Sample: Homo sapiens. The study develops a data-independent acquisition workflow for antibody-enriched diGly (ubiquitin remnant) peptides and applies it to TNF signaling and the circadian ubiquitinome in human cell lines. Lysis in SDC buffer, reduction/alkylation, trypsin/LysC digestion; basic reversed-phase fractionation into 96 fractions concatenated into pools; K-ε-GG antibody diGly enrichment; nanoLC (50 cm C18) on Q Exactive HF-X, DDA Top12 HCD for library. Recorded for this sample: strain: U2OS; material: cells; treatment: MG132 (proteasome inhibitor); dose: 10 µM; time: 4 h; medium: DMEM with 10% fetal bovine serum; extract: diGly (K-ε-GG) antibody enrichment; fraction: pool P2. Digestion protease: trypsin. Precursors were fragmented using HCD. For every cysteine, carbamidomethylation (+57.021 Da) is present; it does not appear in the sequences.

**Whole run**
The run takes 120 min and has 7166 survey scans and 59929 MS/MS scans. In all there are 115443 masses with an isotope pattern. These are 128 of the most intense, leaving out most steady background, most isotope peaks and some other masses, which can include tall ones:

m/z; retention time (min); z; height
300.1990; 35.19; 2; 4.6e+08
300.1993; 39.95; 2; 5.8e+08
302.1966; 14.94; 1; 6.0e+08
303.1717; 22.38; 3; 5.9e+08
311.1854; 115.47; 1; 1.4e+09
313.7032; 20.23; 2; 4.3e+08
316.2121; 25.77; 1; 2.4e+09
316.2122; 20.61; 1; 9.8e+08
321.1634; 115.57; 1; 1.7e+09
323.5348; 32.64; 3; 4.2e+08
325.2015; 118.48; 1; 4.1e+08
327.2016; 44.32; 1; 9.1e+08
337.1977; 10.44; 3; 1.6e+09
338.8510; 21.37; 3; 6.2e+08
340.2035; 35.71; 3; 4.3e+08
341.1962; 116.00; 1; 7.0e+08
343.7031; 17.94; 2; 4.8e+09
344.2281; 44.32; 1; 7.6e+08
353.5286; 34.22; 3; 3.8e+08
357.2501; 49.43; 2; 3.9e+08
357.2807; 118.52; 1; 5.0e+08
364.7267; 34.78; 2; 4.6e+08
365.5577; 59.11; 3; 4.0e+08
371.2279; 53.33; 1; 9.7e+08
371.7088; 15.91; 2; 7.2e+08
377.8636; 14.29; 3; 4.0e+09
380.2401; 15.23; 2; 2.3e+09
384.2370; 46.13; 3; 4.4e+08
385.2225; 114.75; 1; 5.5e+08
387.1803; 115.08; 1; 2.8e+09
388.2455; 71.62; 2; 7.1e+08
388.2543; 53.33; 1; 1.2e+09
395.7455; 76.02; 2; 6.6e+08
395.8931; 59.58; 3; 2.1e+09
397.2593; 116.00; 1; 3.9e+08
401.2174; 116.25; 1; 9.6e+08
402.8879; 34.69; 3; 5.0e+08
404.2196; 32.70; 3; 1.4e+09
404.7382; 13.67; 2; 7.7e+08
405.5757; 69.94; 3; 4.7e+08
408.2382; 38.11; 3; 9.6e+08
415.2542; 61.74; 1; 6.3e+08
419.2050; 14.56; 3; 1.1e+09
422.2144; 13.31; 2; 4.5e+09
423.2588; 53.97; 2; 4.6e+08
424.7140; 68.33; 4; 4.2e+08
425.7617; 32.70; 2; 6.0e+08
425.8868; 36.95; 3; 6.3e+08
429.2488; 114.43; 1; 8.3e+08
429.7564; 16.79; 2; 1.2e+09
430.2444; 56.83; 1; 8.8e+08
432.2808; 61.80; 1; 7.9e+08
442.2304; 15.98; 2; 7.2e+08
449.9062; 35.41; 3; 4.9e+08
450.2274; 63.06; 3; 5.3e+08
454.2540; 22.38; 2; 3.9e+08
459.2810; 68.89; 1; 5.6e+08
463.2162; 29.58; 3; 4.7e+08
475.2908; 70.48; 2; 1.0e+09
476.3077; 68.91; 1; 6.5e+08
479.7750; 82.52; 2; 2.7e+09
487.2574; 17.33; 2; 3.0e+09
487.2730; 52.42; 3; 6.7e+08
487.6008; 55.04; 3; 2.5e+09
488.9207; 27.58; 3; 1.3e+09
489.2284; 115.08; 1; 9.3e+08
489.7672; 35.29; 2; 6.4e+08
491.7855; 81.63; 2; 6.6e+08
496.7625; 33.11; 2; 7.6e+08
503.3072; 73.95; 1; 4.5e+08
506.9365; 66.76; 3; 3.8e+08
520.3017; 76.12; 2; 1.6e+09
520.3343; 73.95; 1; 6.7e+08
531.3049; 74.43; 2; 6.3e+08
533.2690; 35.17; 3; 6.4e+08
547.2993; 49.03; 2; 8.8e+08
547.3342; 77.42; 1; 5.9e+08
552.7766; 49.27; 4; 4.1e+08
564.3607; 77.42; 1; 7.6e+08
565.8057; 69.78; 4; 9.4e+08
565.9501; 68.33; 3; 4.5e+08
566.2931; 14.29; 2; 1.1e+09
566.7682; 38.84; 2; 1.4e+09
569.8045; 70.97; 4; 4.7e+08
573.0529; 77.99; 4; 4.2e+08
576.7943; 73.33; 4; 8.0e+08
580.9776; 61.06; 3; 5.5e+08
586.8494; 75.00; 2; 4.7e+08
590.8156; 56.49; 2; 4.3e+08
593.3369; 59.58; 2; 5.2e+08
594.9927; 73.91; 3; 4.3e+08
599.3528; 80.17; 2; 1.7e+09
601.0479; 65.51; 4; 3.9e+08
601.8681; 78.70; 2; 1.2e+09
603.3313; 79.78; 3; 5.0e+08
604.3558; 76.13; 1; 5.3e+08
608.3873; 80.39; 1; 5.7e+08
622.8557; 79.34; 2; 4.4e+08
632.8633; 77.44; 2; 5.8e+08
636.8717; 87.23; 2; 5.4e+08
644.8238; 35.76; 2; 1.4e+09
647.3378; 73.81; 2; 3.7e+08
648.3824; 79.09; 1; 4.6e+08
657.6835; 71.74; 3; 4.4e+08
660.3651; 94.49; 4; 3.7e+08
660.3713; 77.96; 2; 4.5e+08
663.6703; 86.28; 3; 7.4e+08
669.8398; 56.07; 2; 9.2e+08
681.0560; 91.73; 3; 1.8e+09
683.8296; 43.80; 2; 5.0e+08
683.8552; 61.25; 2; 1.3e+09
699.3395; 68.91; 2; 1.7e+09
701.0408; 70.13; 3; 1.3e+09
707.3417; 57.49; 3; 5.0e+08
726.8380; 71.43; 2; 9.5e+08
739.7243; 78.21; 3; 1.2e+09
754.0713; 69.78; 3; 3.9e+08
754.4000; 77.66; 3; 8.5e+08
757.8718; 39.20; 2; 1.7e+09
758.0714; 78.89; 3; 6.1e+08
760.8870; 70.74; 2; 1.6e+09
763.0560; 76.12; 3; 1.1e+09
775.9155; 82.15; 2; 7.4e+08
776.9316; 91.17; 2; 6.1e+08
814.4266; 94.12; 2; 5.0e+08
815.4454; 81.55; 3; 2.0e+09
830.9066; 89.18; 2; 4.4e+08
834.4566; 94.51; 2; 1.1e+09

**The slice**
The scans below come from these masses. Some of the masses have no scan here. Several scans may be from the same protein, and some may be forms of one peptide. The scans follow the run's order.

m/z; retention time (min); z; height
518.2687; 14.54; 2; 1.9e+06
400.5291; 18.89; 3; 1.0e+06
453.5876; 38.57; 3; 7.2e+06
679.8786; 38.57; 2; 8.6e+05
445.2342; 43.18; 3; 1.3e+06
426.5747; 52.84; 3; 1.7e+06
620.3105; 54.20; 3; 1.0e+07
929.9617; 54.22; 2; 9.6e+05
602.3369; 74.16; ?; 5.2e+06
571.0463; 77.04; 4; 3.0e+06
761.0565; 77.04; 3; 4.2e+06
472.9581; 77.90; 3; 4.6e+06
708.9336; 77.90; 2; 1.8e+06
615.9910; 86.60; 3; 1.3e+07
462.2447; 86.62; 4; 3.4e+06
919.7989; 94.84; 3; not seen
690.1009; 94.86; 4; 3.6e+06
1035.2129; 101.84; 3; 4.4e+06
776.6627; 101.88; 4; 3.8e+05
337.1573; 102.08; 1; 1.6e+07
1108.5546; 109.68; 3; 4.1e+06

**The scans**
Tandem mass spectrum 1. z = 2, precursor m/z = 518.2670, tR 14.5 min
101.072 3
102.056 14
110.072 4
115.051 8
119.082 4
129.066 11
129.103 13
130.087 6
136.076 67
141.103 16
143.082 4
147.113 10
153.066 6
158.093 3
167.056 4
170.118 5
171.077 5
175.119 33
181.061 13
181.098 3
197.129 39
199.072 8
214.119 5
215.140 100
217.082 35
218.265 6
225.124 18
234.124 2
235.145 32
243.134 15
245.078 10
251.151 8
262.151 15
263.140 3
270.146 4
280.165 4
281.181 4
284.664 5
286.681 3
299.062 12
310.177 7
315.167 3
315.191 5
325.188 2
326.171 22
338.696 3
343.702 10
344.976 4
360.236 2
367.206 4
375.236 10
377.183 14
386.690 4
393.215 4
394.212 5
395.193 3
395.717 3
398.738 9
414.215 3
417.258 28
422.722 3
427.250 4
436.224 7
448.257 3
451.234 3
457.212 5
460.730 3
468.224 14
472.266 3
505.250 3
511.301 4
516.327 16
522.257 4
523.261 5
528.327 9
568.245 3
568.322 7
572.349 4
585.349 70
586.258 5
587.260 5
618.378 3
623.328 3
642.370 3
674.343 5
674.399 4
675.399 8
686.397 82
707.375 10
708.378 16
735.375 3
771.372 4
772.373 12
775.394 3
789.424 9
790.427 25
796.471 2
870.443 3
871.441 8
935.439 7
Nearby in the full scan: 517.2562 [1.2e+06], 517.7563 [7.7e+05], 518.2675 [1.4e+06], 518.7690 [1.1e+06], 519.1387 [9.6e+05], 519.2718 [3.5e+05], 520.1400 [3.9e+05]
Candidate: unidentified

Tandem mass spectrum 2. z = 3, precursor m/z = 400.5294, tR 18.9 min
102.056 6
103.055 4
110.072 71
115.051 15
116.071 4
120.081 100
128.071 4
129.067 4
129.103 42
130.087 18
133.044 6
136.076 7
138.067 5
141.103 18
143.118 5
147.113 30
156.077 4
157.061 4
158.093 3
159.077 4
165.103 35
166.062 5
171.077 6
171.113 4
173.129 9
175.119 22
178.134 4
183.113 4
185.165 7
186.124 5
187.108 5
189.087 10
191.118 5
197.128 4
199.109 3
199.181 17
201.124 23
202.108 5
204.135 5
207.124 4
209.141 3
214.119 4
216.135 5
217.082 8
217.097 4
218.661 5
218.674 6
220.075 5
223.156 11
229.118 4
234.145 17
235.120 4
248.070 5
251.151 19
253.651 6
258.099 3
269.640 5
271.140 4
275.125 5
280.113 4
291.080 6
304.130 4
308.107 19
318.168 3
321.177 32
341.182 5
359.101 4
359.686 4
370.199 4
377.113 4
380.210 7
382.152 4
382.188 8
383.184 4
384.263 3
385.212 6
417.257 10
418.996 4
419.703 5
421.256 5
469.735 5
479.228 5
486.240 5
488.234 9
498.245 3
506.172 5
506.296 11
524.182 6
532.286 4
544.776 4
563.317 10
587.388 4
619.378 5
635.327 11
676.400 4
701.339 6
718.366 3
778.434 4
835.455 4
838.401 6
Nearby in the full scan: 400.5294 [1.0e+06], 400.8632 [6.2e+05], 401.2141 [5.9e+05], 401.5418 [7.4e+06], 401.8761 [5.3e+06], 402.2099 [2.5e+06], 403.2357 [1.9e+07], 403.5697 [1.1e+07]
Candidate: FCSEIK(gg)SSK [99%]
Protein: Selenide, water dikinase 2 (SEPHS2, Q99611)
Fragment assignments:
mz,ion
102.06,imm E
120.08,imm F
129.10,y1-H2O
130.09,y1-NH3
133.04,imm C(cam)
147.11,y1
216.14,y2-H2O
234.15,y2
280.11,a2
308.11,b2
321.18,y3
359.10,int. CSE-H2O
377.11,int. CSE
506.17,b4-H2O
524.18,b4
563.32,y4
676.40,y5

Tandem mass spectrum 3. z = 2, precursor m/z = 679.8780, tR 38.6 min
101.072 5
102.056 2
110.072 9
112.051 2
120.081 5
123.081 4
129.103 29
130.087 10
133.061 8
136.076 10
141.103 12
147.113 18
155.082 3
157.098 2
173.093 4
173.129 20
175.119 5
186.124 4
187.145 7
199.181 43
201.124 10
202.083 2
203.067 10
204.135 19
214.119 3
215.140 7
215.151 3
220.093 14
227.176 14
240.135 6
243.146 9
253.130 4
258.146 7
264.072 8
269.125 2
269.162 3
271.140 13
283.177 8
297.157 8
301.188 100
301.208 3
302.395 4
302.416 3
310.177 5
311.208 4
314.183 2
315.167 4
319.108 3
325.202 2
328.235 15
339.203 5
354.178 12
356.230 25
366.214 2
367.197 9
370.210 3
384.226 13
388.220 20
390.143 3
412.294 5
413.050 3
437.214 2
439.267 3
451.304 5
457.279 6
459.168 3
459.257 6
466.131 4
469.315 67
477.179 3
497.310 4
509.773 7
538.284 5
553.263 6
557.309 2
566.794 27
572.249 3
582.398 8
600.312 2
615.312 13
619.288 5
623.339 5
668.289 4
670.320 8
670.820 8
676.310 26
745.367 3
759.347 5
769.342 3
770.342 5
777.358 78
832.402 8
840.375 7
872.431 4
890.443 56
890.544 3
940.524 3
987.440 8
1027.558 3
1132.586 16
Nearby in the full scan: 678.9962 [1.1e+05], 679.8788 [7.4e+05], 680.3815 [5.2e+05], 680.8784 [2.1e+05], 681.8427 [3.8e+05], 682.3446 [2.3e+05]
Candidate: LLK(gg)ITGCASPGK [99%]
Protein: T-complex protein 1 subunit delta (CCT4, P50991)
Fragment assignments:
mz,ion
129.10,y1-H2O
130.09,y1-NH3
147.11,y1
155.08,int. PG
186.12,y2-H2O
187.15,int. IT-CO
199.18,a2
204.14,y2
215.14,int. IT
227.18,b2
283.18,y3-H2O
301.19,y3
319.11,int. TGC
328.24,int. LK(gg)-CO
356.23,int. LK(gg)
370.21,y4-H2O
388.22,y4
390.14,int. TGCA
437.21,y9-NH3++
439.27,int. K(gg)IT-H2O
451.30,b3-H2O
457.28,int. K(gg)IT
459.26,y5
469.32,b3
566.79,y10++
582.40,b4
619.29,y6
623.34,y11++
676.31,y7
759.35,y8-H2O
777.36,y8
872.43,y9-H2O
890.44,y9
1132.59,y10

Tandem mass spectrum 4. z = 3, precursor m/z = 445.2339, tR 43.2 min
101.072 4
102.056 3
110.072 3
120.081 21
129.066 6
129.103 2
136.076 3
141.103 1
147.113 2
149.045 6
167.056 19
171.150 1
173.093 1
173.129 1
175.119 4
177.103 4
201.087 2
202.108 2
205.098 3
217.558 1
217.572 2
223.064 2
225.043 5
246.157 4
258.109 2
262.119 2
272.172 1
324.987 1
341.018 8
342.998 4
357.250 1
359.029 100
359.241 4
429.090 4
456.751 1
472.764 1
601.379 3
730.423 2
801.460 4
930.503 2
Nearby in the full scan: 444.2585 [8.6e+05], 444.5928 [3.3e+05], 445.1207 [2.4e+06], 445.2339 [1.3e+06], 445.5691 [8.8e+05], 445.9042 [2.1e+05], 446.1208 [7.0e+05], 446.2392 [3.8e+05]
Candidate: AGFGAEAEK(gg)LAR [99%]
Protein: Serine/threonine-protein kinase TAO2 (TAOK2, Q9UL54)
Fragment assignments:
mz,ion
101.07,a2
102.06,imm E
120.08,imm F
129.07,b2
175.12,y1
246.16,y2
258.11,int. GAE
262.12,int. GFG
359.24,y3
456.75,y7-H2O++
601.38,y4
730.42,y5
801.46,y6
930.50,y7

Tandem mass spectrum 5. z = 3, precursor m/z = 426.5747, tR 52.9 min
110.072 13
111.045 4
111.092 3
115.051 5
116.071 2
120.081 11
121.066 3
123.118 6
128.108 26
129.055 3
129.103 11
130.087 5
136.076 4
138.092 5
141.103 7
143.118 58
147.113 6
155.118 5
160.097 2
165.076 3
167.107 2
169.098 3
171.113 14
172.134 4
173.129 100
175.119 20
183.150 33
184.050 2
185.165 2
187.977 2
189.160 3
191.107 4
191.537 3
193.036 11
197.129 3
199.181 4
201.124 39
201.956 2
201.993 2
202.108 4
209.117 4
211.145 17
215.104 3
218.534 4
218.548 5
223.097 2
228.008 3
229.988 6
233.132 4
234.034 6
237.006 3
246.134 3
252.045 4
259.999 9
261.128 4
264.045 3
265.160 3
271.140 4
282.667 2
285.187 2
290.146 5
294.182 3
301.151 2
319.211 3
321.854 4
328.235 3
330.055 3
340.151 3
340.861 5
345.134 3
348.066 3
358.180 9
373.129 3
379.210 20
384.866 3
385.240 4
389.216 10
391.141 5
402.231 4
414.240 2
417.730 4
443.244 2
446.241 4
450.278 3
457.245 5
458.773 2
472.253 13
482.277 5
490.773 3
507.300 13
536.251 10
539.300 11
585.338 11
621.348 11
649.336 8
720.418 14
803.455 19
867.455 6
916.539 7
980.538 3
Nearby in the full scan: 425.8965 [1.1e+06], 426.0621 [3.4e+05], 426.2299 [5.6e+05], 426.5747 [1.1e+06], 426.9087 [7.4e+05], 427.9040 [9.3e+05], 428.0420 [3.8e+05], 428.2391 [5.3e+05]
Candidate: VTPLM(ox)VK(gg)GFR [99%]
Protein: Selenide, water dikinase 2 (SEPHS2, Q99611)
Fragment assignments:
mz,ion
120.08,imm F
173.13,a2
175.12,y1
201.12,b2
358.18,int. PLM(ox)
379.21,y3
458.77,y7-CH4SO++
490.77,y7++
507.30,y8-CH4SO++
539.30,y8++
621.35,y4
720.42,y5
803.46,y6-CH4SO
867.46,y6
916.54,y7-CH4SO
980.54,y7

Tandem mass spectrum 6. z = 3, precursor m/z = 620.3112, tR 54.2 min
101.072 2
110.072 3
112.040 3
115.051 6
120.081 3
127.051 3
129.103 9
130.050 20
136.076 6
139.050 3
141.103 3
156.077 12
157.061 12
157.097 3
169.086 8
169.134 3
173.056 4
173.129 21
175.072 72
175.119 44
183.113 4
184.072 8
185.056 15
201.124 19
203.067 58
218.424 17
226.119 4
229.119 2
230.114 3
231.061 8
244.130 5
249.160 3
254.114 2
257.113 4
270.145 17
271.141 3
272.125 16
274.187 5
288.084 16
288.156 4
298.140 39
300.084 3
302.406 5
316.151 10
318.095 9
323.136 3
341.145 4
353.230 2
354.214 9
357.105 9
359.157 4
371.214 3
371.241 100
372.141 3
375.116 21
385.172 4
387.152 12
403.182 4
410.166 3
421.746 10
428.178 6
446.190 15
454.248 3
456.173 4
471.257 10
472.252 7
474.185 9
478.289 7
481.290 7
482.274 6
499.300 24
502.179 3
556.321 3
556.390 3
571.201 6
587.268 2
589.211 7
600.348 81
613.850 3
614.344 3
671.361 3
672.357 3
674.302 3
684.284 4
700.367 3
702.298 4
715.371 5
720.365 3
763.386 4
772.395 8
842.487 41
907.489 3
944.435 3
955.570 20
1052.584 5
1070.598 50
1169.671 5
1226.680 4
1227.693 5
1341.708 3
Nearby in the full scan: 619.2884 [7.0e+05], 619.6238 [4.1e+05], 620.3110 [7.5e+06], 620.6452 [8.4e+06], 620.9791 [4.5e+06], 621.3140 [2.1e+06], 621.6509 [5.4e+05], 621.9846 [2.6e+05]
Candidate: DSLSDDGVDLK(gg)TQPVR [99%]
Protein: Tyrosine-protein kinase Lyn (LYN, P07948)
Fragment assignments:
mz,ion
101.07,imm Q
129.10,int. GV-CO
157.10,int. GV
173.06,int. DG
173.13,int. SL-CO
175.07,a2
175.12,y1
183.11,int. SL-H2O
185.06,b2-H2O
201.12,int. SL
203.07,b2
226.12,int. QP
229.12,int. DL
230.11,int. TQ
231.06,int. DD
272.13,int. DGV
274.19,y2
288.08,int. DDG
288.16,a3
298.14,b3-H2O
300.08,int. SDD-H2O
316.15,b3
318.10,int. SDD
353.23,y3-H2O
354.21,y3-NH3
371.24,y3
375.12,int. SDDG
385.17,b4-H2O
387.15,int. DDGV
403.18,b4
421.75,y6++
471.26,int. DLK(gg)
472.25,int. K(gg)TQ
478.29,y7++
481.29,y4-H2O
482.27,y4-NH3
499.30,y4
600.35,y5
613.85,y10++
671.36,y11++
720.37,y12-NH3++
763.39,y13-H2O++
772.40,y13++
842.49,y6
955.57,y7
1052.58,y8-H2O
1070.60,y8
1169.67,y9
1226.68,y10
1227.69,y10 isotope
1341.71,y11

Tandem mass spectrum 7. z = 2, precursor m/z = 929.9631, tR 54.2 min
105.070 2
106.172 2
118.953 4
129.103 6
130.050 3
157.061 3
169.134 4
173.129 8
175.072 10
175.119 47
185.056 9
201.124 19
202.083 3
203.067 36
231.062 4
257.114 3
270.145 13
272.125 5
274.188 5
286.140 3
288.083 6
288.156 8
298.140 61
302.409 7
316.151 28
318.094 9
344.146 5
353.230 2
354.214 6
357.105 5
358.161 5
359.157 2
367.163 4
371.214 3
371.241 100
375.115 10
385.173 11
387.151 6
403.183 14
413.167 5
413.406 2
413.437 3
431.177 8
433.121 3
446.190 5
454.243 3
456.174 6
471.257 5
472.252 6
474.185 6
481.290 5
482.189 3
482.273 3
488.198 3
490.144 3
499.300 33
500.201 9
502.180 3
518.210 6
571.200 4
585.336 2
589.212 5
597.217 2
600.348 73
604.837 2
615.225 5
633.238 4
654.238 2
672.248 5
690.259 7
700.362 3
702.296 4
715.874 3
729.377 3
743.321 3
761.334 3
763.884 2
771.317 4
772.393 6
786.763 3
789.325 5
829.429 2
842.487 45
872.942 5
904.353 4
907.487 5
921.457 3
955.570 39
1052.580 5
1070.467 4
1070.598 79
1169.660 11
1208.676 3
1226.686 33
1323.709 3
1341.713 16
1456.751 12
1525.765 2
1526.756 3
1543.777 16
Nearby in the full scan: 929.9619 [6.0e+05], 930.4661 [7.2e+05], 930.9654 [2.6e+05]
Same neutral mass as scan 6, in a different charge state and at about the same time. The peaks in common include scan 6's y5, y6, y7, y8, y9, y10, y11 and y13++.
Candidate: DSLSDDGVDLK(gg)TQPVR [99%]
Protein: Tyrosine-protein kinase Lyn (LYN, P07948)
Fragment assignments:
mz,ion
173.13,int. SL-CO
175.07,a2
175.12,y1
185.06,b2-H2O
201.12,int. SL
203.07,b2
231.06,int. DD
272.13,int. DGV
274.19,y2
288.08,int. DDG
288.16,a3
298.14,b3-H2O
316.15,b3
318.09,int. SDD
353.23,y3-H2O
354.21,y3-NH3
371.24,y3
375.12,int. SDDG
385.17,b4-H2O
387.15,int. DDGV
403.18,b4
431.18,int. LSDD
454.24,int. K(gg)TQ-H2O
471.26,int. DLK(gg)
472.25,int. K(gg)TQ
481.29,y4-H2O
482.27,y4-NH3
499.30,y4
500.20,b5-H2O
518.21,b5
585.34,y9++
600.35,y5
604.84,y10-H2O++
615.23,b6-H2O
633.24,b6
672.25,b7-H2O
690.26,b7
761.33,a8
763.88,y13-NH3++
771.32,b8-H2O
772.39,y13++
789.33,b8
842.49,y6
904.35,b9
921.46,precursor-NH3++
955.57,y7
1052.58,y8-H2O
1070.60,y8
1169.66,y9
1208.68,y10-H2O
1226.69,y10
1323.71,y11-H2O
1341.71,y11
1456.75,y12
1525.77,y13-H2O
1526.76,y13-NH3
1543.78,y13

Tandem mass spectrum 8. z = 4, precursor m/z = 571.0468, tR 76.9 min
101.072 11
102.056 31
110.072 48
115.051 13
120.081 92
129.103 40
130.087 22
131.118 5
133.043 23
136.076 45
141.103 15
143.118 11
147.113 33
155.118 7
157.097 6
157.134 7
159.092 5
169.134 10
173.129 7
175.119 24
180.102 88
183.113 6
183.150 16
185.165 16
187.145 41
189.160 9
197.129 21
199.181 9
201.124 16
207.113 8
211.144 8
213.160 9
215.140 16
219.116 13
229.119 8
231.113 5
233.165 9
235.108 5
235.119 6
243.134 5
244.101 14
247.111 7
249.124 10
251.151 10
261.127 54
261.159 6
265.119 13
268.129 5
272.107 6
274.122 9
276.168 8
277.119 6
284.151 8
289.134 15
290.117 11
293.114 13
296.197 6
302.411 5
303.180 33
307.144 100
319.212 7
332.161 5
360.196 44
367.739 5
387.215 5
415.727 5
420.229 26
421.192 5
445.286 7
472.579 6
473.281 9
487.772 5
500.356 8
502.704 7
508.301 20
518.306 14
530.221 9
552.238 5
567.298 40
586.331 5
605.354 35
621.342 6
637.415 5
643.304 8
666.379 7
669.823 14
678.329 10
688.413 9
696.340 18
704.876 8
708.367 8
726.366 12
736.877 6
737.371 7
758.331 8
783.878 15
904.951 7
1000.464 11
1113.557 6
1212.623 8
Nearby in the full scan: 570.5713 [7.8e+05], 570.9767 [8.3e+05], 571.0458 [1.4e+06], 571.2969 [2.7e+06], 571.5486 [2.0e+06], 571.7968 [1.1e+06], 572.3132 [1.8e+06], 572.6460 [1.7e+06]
Candidate: IM(ox)VIK(gg)DIEREDIEFICK [99%]
Protein: T-complex protein 1 subunit delta (CCT4, P50991)
Fragment assignments:
mz,ion
102.06,imm E
120.08,imm F
129.10,y1-H2O
130.09,y1-NH3
133.04,imm C(cam)
147.11,y1
197.13,b2-CH4SO
261.13,b2
284.15,y4++
289.13,y2-H2O
290.12,y2-NH3
296.20,b3-CH4SO
307.14,y2
360.20,b3
415.73,b6++
420.23,y3
421.19,int. FIC
445.29,a4
473.28,b4
530.22,int. ERED
567.30,y4
669.82,y10++
678.33,y5-H2O
696.34,y5
726.37,y11++
736.88,b11++
783.88,y12++
904.95,y13++

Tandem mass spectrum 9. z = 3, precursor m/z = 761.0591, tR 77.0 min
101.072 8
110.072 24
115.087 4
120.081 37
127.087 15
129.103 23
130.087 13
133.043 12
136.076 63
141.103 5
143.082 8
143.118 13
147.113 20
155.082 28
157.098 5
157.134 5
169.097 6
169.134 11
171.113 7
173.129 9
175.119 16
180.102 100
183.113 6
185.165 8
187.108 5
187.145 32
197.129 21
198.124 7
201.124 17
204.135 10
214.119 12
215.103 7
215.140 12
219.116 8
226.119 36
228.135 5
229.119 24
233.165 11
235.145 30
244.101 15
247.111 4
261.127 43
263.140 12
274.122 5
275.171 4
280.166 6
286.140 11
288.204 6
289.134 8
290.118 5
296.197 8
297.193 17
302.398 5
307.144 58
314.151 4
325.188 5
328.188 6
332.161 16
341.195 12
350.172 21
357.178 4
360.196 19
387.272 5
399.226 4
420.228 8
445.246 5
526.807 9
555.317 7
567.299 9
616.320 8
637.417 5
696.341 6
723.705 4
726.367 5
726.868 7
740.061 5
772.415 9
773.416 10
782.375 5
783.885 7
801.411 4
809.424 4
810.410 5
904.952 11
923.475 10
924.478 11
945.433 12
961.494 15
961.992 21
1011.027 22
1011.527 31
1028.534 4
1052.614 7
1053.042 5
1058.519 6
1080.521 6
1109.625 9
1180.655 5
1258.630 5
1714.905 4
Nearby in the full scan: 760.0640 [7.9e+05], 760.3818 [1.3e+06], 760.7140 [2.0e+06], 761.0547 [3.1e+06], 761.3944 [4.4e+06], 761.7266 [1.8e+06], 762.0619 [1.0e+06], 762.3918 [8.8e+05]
The same neutral mass as scan 8, in a different charge state and at about the same time. Shared peaks include that scan's y1, y2, y3, y4, y5, y11++, y12++ and y13++.
Candidate: IM(ox)VIK(gg)DIEREDIEFICK [99%]
Protein: T-complex protein 1 subunit delta (CCT4, P50991)
Fragment assignments:
mz,ion
120.08,imm F
129.10,y1-H2O
130.09,y1-NH3
133.04,imm C(cam)
147.11,y1
197.13,b2-CH4SO
261.13,b2
289.13,y2-H2O
290.12,y2-NH3
296.20,b3-CH4SO
307.14,y2
360.20,b3
420.23,y3
567.30,y4
696.34,y5
726.37,y11++
726.87,y11++ isotope
783.89,y12++
809.42,y6
904.95,y13++
961.49,y14++
961.99,y14++ isotope
1011.03,y15++
1011.53,y15++ isotope

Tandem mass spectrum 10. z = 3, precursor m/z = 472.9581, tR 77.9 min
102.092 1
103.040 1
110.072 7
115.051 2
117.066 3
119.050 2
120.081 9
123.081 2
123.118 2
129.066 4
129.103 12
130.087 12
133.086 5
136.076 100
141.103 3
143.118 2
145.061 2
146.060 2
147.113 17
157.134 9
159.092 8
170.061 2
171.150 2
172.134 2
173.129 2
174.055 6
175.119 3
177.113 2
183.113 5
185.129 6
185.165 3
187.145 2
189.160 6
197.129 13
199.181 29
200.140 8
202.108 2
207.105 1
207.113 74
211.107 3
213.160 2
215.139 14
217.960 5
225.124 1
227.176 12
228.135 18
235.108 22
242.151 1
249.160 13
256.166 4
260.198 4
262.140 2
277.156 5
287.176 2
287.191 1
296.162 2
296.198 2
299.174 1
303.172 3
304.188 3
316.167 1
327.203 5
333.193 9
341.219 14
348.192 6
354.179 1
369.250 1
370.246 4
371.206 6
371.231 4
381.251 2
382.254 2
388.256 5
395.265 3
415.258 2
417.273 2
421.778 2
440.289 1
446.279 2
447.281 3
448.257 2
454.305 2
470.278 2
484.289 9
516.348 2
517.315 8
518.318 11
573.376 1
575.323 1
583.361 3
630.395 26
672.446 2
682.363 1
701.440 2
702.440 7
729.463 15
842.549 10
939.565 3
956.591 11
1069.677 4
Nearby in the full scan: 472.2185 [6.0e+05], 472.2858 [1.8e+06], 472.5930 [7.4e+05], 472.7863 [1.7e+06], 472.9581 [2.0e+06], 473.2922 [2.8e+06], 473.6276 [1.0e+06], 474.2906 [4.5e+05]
Candidate: AYILNLVK(gg)QIK [99%]
Protein: T-complex protein 1 subunit delta (CCT4, P50991)
Fragment assignments:
mz,ion
129.10,y1-H2O
130.09,y1-NH3
136.08,imm Y
147.11,y1
185.17,int. LV-CO
199.18,int. IL-CO
200.14,int. LN-CO
207.11,a2
213.16,int. LV
227.18,int. IL
228.14,int. LN
235.11,b2
242.15,int. QI
249.16,int. YI-CO
260.20,y2
277.16,int. YI
327.20,int. NLV
341.22,int. ILN
348.19,b3
370.25,y3-H2O
371.21,int. K(gg)Q
371.23,y3-NH3
388.26,y3
421.78,y6++
440.29,int. LNLV
454.31,int. ILNL
484.29,int. K(gg)QI
575.32,b5
583.36,int. LVK(gg)Q
630.40,y4
729.46,y5
842.55,y6
939.57,y7-NH3
956.59,y7
1069.68,y8

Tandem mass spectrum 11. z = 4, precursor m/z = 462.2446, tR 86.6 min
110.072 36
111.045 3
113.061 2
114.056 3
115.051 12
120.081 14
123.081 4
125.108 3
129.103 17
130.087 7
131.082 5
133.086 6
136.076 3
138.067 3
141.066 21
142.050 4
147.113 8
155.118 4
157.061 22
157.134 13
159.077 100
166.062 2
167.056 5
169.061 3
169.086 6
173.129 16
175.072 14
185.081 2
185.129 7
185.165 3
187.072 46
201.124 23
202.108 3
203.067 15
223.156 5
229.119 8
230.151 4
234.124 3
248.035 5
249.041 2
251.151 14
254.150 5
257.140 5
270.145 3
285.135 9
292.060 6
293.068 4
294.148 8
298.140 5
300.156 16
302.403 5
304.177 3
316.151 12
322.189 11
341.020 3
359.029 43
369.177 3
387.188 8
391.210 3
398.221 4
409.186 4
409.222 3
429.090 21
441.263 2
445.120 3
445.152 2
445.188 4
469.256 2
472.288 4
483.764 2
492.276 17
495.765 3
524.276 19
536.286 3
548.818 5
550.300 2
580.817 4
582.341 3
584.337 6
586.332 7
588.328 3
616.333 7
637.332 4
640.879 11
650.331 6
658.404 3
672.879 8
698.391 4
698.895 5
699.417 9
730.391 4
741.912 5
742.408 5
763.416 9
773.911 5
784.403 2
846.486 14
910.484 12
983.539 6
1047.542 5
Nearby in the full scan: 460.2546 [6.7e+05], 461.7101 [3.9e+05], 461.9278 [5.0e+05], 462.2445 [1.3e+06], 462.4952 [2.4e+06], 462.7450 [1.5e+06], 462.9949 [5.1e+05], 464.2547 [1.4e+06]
Candidate: DALSDLALHFLNK(gg)M(ox)K [99%]
Protein: T-complex protein 1 subunit delta (CCT4, P50991)
Fragment assignments:
mz,ion
110.07,imm H
120.08,imm F
129.10,y1-H2O
130.09,y1-NH3
147.11,y1
159.08,a2
169.06,b2-H2O
187.07,b2
230.15,y2-CH4SO
294.15,y2
298.14,int. LSD-H2O
300.16,b3
316.15,int. LSD
322.19,int. ALH
369.18,b4-H2O
387.19,b4
398.22,int. LHF
469.26,int. ALHF
472.29,y3-CH4SO
492.28,y7-CH4SO++
524.28,y7++
536.29,y3
548.82,y8-CH4SO++
580.82,y8++
584.34,y9-CH4SO++
586.33,y4-CH4SO
616.33,y9++
640.88,y10-CH4SO++
650.33,y4
672.88,y10++
698.39,y11-CH4SO++
698.90,y11-CH4SO++ isotope
699.42,y5-CH4SO
730.39,y11++
741.91,y12-CH4SO++
742.41,y12-CH4SO++ isotope
763.42,y5
773.91,y12++
846.49,y6-CH4SO
910.48,y6
983.54,y7-CH4SO
1047.54,y7

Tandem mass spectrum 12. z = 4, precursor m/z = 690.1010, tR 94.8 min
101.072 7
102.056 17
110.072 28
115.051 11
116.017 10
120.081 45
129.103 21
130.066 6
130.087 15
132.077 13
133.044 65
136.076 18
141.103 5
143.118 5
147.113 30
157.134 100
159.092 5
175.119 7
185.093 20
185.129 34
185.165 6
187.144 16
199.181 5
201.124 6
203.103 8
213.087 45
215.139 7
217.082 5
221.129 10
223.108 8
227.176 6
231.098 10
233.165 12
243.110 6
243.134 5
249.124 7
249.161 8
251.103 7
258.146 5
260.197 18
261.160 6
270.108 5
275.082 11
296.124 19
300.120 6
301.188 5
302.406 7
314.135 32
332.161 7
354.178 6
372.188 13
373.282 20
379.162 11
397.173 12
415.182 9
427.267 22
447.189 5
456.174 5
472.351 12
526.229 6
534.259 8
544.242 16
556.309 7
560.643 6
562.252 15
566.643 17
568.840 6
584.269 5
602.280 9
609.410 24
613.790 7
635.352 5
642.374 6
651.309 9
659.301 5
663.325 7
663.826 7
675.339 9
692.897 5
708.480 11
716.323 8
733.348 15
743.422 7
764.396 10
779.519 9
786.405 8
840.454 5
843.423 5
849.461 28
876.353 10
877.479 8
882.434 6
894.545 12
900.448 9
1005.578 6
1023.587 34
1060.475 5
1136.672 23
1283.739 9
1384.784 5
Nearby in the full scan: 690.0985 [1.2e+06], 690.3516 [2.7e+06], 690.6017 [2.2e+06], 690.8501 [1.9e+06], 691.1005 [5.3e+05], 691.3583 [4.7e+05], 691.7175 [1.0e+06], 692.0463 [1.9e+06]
Candidate: ALK(gg)ETEGGCPDTTFIEDAVHVLLK [99%]
Protein: Ankyrin repeat and IBR domain-containing protein 1 (ANKIB1, Q9P2G1)
Fragment assignments:
mz,ion
102.06,imm E
110.07,imm H
115.05,int. GG
120.08,imm F
129.10,y1-H2O
130.09,y1-NH3
133.04,imm C(cam)
147.11,y1
157.13,a2
185.09,int. PD-CO
185.13,b2
187.14,y3++
199.18,int. LL-CO
203.10,int. TT
213.09,int. PD
215.14,int. IE-CO
217.08,int. DT
221.13,int. TF-CO
227.18,int. LL
231.10,int. ET
233.17,int. FI-CO
243.13,int. IE
249.12,int. TF
260.20,y2
261.16,int. FI
275.08,int. GGC
296.12,int. PDT-H2O
314.14,int. PDT
354.18,int. K(gg)E-H2O
372.19,int. K(gg)E
373.28,y3
415.18,int. PDTT
427.27,b3
472.35,y4
556.31,b4
562.25,int. PDTTF
566.64,y15+++
568.84,y10++
602.28,int. K(gg)ETE
609.41,y5
642.37,y11++
675.34,int. PDTTFI
692.90,y12++
708.48,y6
743.42,y13++
779.52,y7
786.41,b6
840.45,y15-H2O++
843.42,b7
849.46,y15++
882.43,b8-H2O
894.55,y8
900.45,b8
1005.58,y9-H2O
1023.59,y9
1060.48,b9
1136.67,y10
1283.74,y11
1384.78,y12

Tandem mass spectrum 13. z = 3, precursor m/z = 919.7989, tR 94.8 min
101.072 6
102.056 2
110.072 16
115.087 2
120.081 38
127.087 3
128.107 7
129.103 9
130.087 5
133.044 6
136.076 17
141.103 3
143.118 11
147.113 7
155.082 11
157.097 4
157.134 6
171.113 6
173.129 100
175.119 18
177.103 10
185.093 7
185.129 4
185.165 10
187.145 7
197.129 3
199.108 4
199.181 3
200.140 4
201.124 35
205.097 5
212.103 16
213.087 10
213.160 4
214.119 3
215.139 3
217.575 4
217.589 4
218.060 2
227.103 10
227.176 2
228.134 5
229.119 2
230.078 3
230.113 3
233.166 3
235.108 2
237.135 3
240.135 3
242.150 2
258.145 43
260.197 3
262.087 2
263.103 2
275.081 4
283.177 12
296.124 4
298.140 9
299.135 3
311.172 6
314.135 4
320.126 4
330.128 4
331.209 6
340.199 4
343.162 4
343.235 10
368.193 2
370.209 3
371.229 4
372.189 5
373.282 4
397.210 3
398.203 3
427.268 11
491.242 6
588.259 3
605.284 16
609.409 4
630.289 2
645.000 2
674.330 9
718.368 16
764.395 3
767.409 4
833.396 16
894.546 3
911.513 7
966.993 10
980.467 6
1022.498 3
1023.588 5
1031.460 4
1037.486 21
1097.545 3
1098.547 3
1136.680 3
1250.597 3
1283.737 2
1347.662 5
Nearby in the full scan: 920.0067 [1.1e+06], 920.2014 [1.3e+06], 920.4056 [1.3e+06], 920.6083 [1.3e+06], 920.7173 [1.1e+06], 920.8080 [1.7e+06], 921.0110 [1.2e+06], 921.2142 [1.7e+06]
The same neutral mass as scan 12, at another charge and at about the same time. The peaks in common include scan 12's y2, y3, y3++, y5, y8, y9, y10 and y11.
Candidate: ALK(gg)ETEGGCPDTTFIEDAVHVLLK [90%]
Protein: Ankyrin repeat and IBR domain-containing protein 1 (ANKIB1, Q9P2G1)
Fragment assignments:
mz,ion
102.06,imm E
110.07,imm H
120.08,imm F
129.10,y1-H2O
130.09,y1-NH3
133.04,imm C(cam)
147.11,y1
157.13,a2
185.13,b2
187.15,y3++
260.20,y2
373.28,y3
427.27,b3
609.41,y5
894.55,y8
1023.59,y9
1136.68,y10
1283.74,y11

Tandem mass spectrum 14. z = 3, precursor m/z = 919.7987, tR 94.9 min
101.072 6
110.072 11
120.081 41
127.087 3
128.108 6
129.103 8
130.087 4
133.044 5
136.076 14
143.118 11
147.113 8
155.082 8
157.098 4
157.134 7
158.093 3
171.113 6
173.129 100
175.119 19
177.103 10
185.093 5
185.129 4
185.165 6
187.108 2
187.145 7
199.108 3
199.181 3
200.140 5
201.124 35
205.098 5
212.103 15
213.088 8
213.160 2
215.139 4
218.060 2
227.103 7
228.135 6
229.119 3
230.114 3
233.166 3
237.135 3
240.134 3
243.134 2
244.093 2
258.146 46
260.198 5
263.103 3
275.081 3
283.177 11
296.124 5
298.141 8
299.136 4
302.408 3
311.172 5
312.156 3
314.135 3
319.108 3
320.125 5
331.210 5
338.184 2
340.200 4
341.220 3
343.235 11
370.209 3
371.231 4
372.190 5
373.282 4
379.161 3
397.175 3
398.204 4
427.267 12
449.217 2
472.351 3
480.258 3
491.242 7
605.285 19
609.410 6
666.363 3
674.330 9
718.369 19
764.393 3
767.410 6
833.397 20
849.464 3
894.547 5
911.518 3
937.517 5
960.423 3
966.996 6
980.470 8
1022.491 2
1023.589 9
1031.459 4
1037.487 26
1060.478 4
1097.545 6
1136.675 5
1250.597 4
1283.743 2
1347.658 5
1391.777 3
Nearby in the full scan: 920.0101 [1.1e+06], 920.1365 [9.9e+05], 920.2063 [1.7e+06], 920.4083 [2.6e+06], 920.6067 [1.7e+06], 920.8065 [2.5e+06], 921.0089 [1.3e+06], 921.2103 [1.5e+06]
The same precursor as scan 13 and at about the same time. Recurring here: that scan's y2, y3, y3++, y5, y8, y9, y10 and y11.
Candidate: ALK(gg)ETEGGCPDTTFIEDAVHVLLK [99%]
Protein: Ankyrin repeat and IBR domain-containing protein 1 (ANKIB1, Q9P2G1)
Fragment assignments:
mz,ion
110.07,imm H
120.08,imm F
129.10,y1-H2O
130.09,y1-NH3
133.04,imm C(cam)
147.11,y1
157.13,a2
185.13,b2
187.15,y3++
260.20,y2
373.28,y3
427.27,b3
472.35,y4
609.41,y5
849.46,y15++
894.55,y8
1023.59,y9
1060.48,b9
1136.68,y10
1283.74,y11

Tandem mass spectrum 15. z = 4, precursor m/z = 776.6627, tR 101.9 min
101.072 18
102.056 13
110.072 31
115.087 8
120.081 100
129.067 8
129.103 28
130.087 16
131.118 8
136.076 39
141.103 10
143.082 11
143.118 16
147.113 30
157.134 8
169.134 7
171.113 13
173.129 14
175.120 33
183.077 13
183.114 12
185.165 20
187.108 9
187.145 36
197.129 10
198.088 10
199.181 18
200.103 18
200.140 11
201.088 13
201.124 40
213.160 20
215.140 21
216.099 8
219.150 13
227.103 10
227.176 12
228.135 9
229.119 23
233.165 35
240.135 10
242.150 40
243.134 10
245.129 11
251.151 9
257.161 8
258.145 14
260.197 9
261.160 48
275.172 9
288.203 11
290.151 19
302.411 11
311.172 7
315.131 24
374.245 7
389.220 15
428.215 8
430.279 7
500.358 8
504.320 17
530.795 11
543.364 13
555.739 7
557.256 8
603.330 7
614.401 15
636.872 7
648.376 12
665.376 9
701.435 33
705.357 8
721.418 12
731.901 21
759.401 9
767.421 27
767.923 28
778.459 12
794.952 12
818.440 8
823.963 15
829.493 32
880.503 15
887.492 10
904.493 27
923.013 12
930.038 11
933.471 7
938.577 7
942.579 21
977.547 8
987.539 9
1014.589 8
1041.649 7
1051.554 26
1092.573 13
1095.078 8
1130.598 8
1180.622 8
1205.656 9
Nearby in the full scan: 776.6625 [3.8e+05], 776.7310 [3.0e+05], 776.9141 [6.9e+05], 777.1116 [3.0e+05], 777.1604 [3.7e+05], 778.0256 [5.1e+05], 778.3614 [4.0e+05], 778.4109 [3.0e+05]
Candidate: AQDIEAGDGTTSVVIIAGSLLDSCTKLLQK [90%]
Protein: T-complex protein 1 subunit delta (CCT4, P50991)
Fragment assignments:
mz,ion
101.07,imm Q
102.06,imm E
129.10,y1-H2O
130.09,y1-NH3
147.11,y1
183.08,b2-NH3
200.10,b2
257.16,y2-H2O
258.15,y2-NH3
275.17,y2
315.13,b3
428.22,b4
557.26,b5
603.33,y10++
731.90,y13++
767.42,y14++
767.92,y14++ isotope
823.96,y15++
880.50,y16++
930.04,y17++
977.55,y8
1092.57,y9
1205.66,y10

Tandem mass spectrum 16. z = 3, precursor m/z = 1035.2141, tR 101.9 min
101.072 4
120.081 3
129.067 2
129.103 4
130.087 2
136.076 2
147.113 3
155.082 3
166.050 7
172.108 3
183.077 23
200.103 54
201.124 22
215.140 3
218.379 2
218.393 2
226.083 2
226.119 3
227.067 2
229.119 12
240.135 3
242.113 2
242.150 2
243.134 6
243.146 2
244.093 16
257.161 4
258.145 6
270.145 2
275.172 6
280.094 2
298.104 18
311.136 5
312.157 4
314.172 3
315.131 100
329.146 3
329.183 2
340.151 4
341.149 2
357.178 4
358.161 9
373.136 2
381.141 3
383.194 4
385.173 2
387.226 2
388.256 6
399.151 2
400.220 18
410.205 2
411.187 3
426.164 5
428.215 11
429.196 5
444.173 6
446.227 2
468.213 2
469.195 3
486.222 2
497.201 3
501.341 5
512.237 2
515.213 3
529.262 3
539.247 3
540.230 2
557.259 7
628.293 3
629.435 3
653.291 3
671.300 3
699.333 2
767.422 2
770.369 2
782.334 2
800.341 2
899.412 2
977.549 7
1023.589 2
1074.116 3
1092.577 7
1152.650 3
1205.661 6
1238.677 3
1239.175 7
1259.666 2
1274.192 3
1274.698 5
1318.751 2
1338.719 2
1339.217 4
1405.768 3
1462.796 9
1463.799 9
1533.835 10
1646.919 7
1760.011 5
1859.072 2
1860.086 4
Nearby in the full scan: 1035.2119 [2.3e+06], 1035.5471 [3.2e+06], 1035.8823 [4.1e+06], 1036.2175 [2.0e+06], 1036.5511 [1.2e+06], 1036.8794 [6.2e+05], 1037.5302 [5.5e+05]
The same neutral mass as scan 15, at another charge and at about the same time. The peaks in common include that scan's b4, b5, y1, y2, y8, y9, y10 and y14++.
Candidate: AQDIEAGDGTTSVVIIAGSLLDSCTKLLQK [99%]
Protein: T-complex protein 1 subunit delta (CCT4, P50991)
Fragment assignments:
mz,ion
101.07,imm Q
129.07,int. AG
129.10,y1-H2O
130.09,y1-NH3
147.11,y1
172.11,a2
183.08,b2-NH3
200.10,b2
201.12,int. SL
215.14,int. IE-CO
229.12,int. DI
242.15,int. LQ
243.13,int. IE
244.09,int. QD
257.16,y2-H2O
258.15,y2-NH3
275.17,y2
298.10,b3-NH3
314.17,int. IEA
315.13,b3
329.18,int. IAGS
340.15,int. DIE-H2O
357.18,int. QDI
358.16,int. DIE
373.14,int. EAGD
387.23,int. TSVV
388.26,y3
400.22,a4
410.21,b4-H2O
411.19,b4-NH3
428.22,b4
429.20,int. DIEA
486.22,int. QDIE
501.34,y4
529.26,a5
539.25,b5-H2O
540.23,b5-NH3
557.26,b5
628.29,b6
629.44,y5
767.42,y14++
782.33,b8-H2O
800.34,b8
977.55,y8
1092.58,y9
1152.65,y22++
1205.66,y10
1238.68,y24++
1239.18,y24++ isotope
1274.19,y25++
1274.70,y25++ isotope
1318.75,y11
1338.72,y26++
1339.22,y26++ isotope
1405.77,y12
1462.80,y13
1463.80,y13 isotope
1533.84,y14
1646.92,y15
1760.01,y16
1859.07,y17
1860.09,y17 isotope

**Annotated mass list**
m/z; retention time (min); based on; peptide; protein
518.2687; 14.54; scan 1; not assigned; -
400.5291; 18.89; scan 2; FCSEIK(gg)SSK; SEPHS2
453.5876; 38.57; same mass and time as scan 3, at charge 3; LLK(gg)ITGCASPGK; CCT4
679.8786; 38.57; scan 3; LLK(gg)ITGCASPGK; CCT4
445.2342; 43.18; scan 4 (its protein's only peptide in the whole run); AGFGAEAEK(gg)LAR; TAOK2 (rests on one peptide)
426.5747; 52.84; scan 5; VTPLM(ox)VK(gg)GFR; SEPHS2
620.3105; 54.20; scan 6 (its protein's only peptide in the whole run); DSLSDDGVDLK(gg)TQPVR; LYN (rests on one peptide)
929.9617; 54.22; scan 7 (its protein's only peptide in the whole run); DSLSDDGVDLK(gg)TQPVR; LYN (rests on one peptide)
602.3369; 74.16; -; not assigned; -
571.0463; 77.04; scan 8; IM(ox)VIK(gg)DIEREDIEFICK; CCT4
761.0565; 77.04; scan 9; IM(ox)VIK(gg)DIEREDIEFICK; CCT4
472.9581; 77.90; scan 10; AYILNLVK(gg)QIK; CCT4
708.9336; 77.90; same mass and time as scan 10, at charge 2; AYILNLVK(gg)QIK; CCT4
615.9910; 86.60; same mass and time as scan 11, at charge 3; DALSDLALHFLNK(gg)M(ox)K; CCT4
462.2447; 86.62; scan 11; DALSDLALHFLNK(gg)M(ox)K; CCT4
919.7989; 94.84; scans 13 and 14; ALK(gg)ETEGGCPDTTFIEDAVHVLLK; ANKIB1
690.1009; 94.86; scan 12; ALK(gg)ETEGGCPDTTFIEDAVHVLLK; ANKIB1
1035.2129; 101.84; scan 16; AQDIEAGDGTTSVVIIAGSLLDSCTKLLQK; CCT4
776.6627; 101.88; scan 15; AQDIEAGDGTTSVVIIAGSLLDSCTKLLQK; CCT4
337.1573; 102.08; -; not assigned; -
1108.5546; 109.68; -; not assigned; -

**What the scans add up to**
- Scans 2 and 5: 2 peptides of Selenide, water dikinase 2 (SEPHS2, Q99611). These scans cover residues 191-200 and 386-394 of its 448 residues.
- Scans 3, 8, 9, 10, 11, 15 and 16: 5 peptides of T-complex protein 1 subunit delta (CCT4, P50991). These scans cover residues 97-126, 281-291, 307-338 and 373-384 of its 539 residues.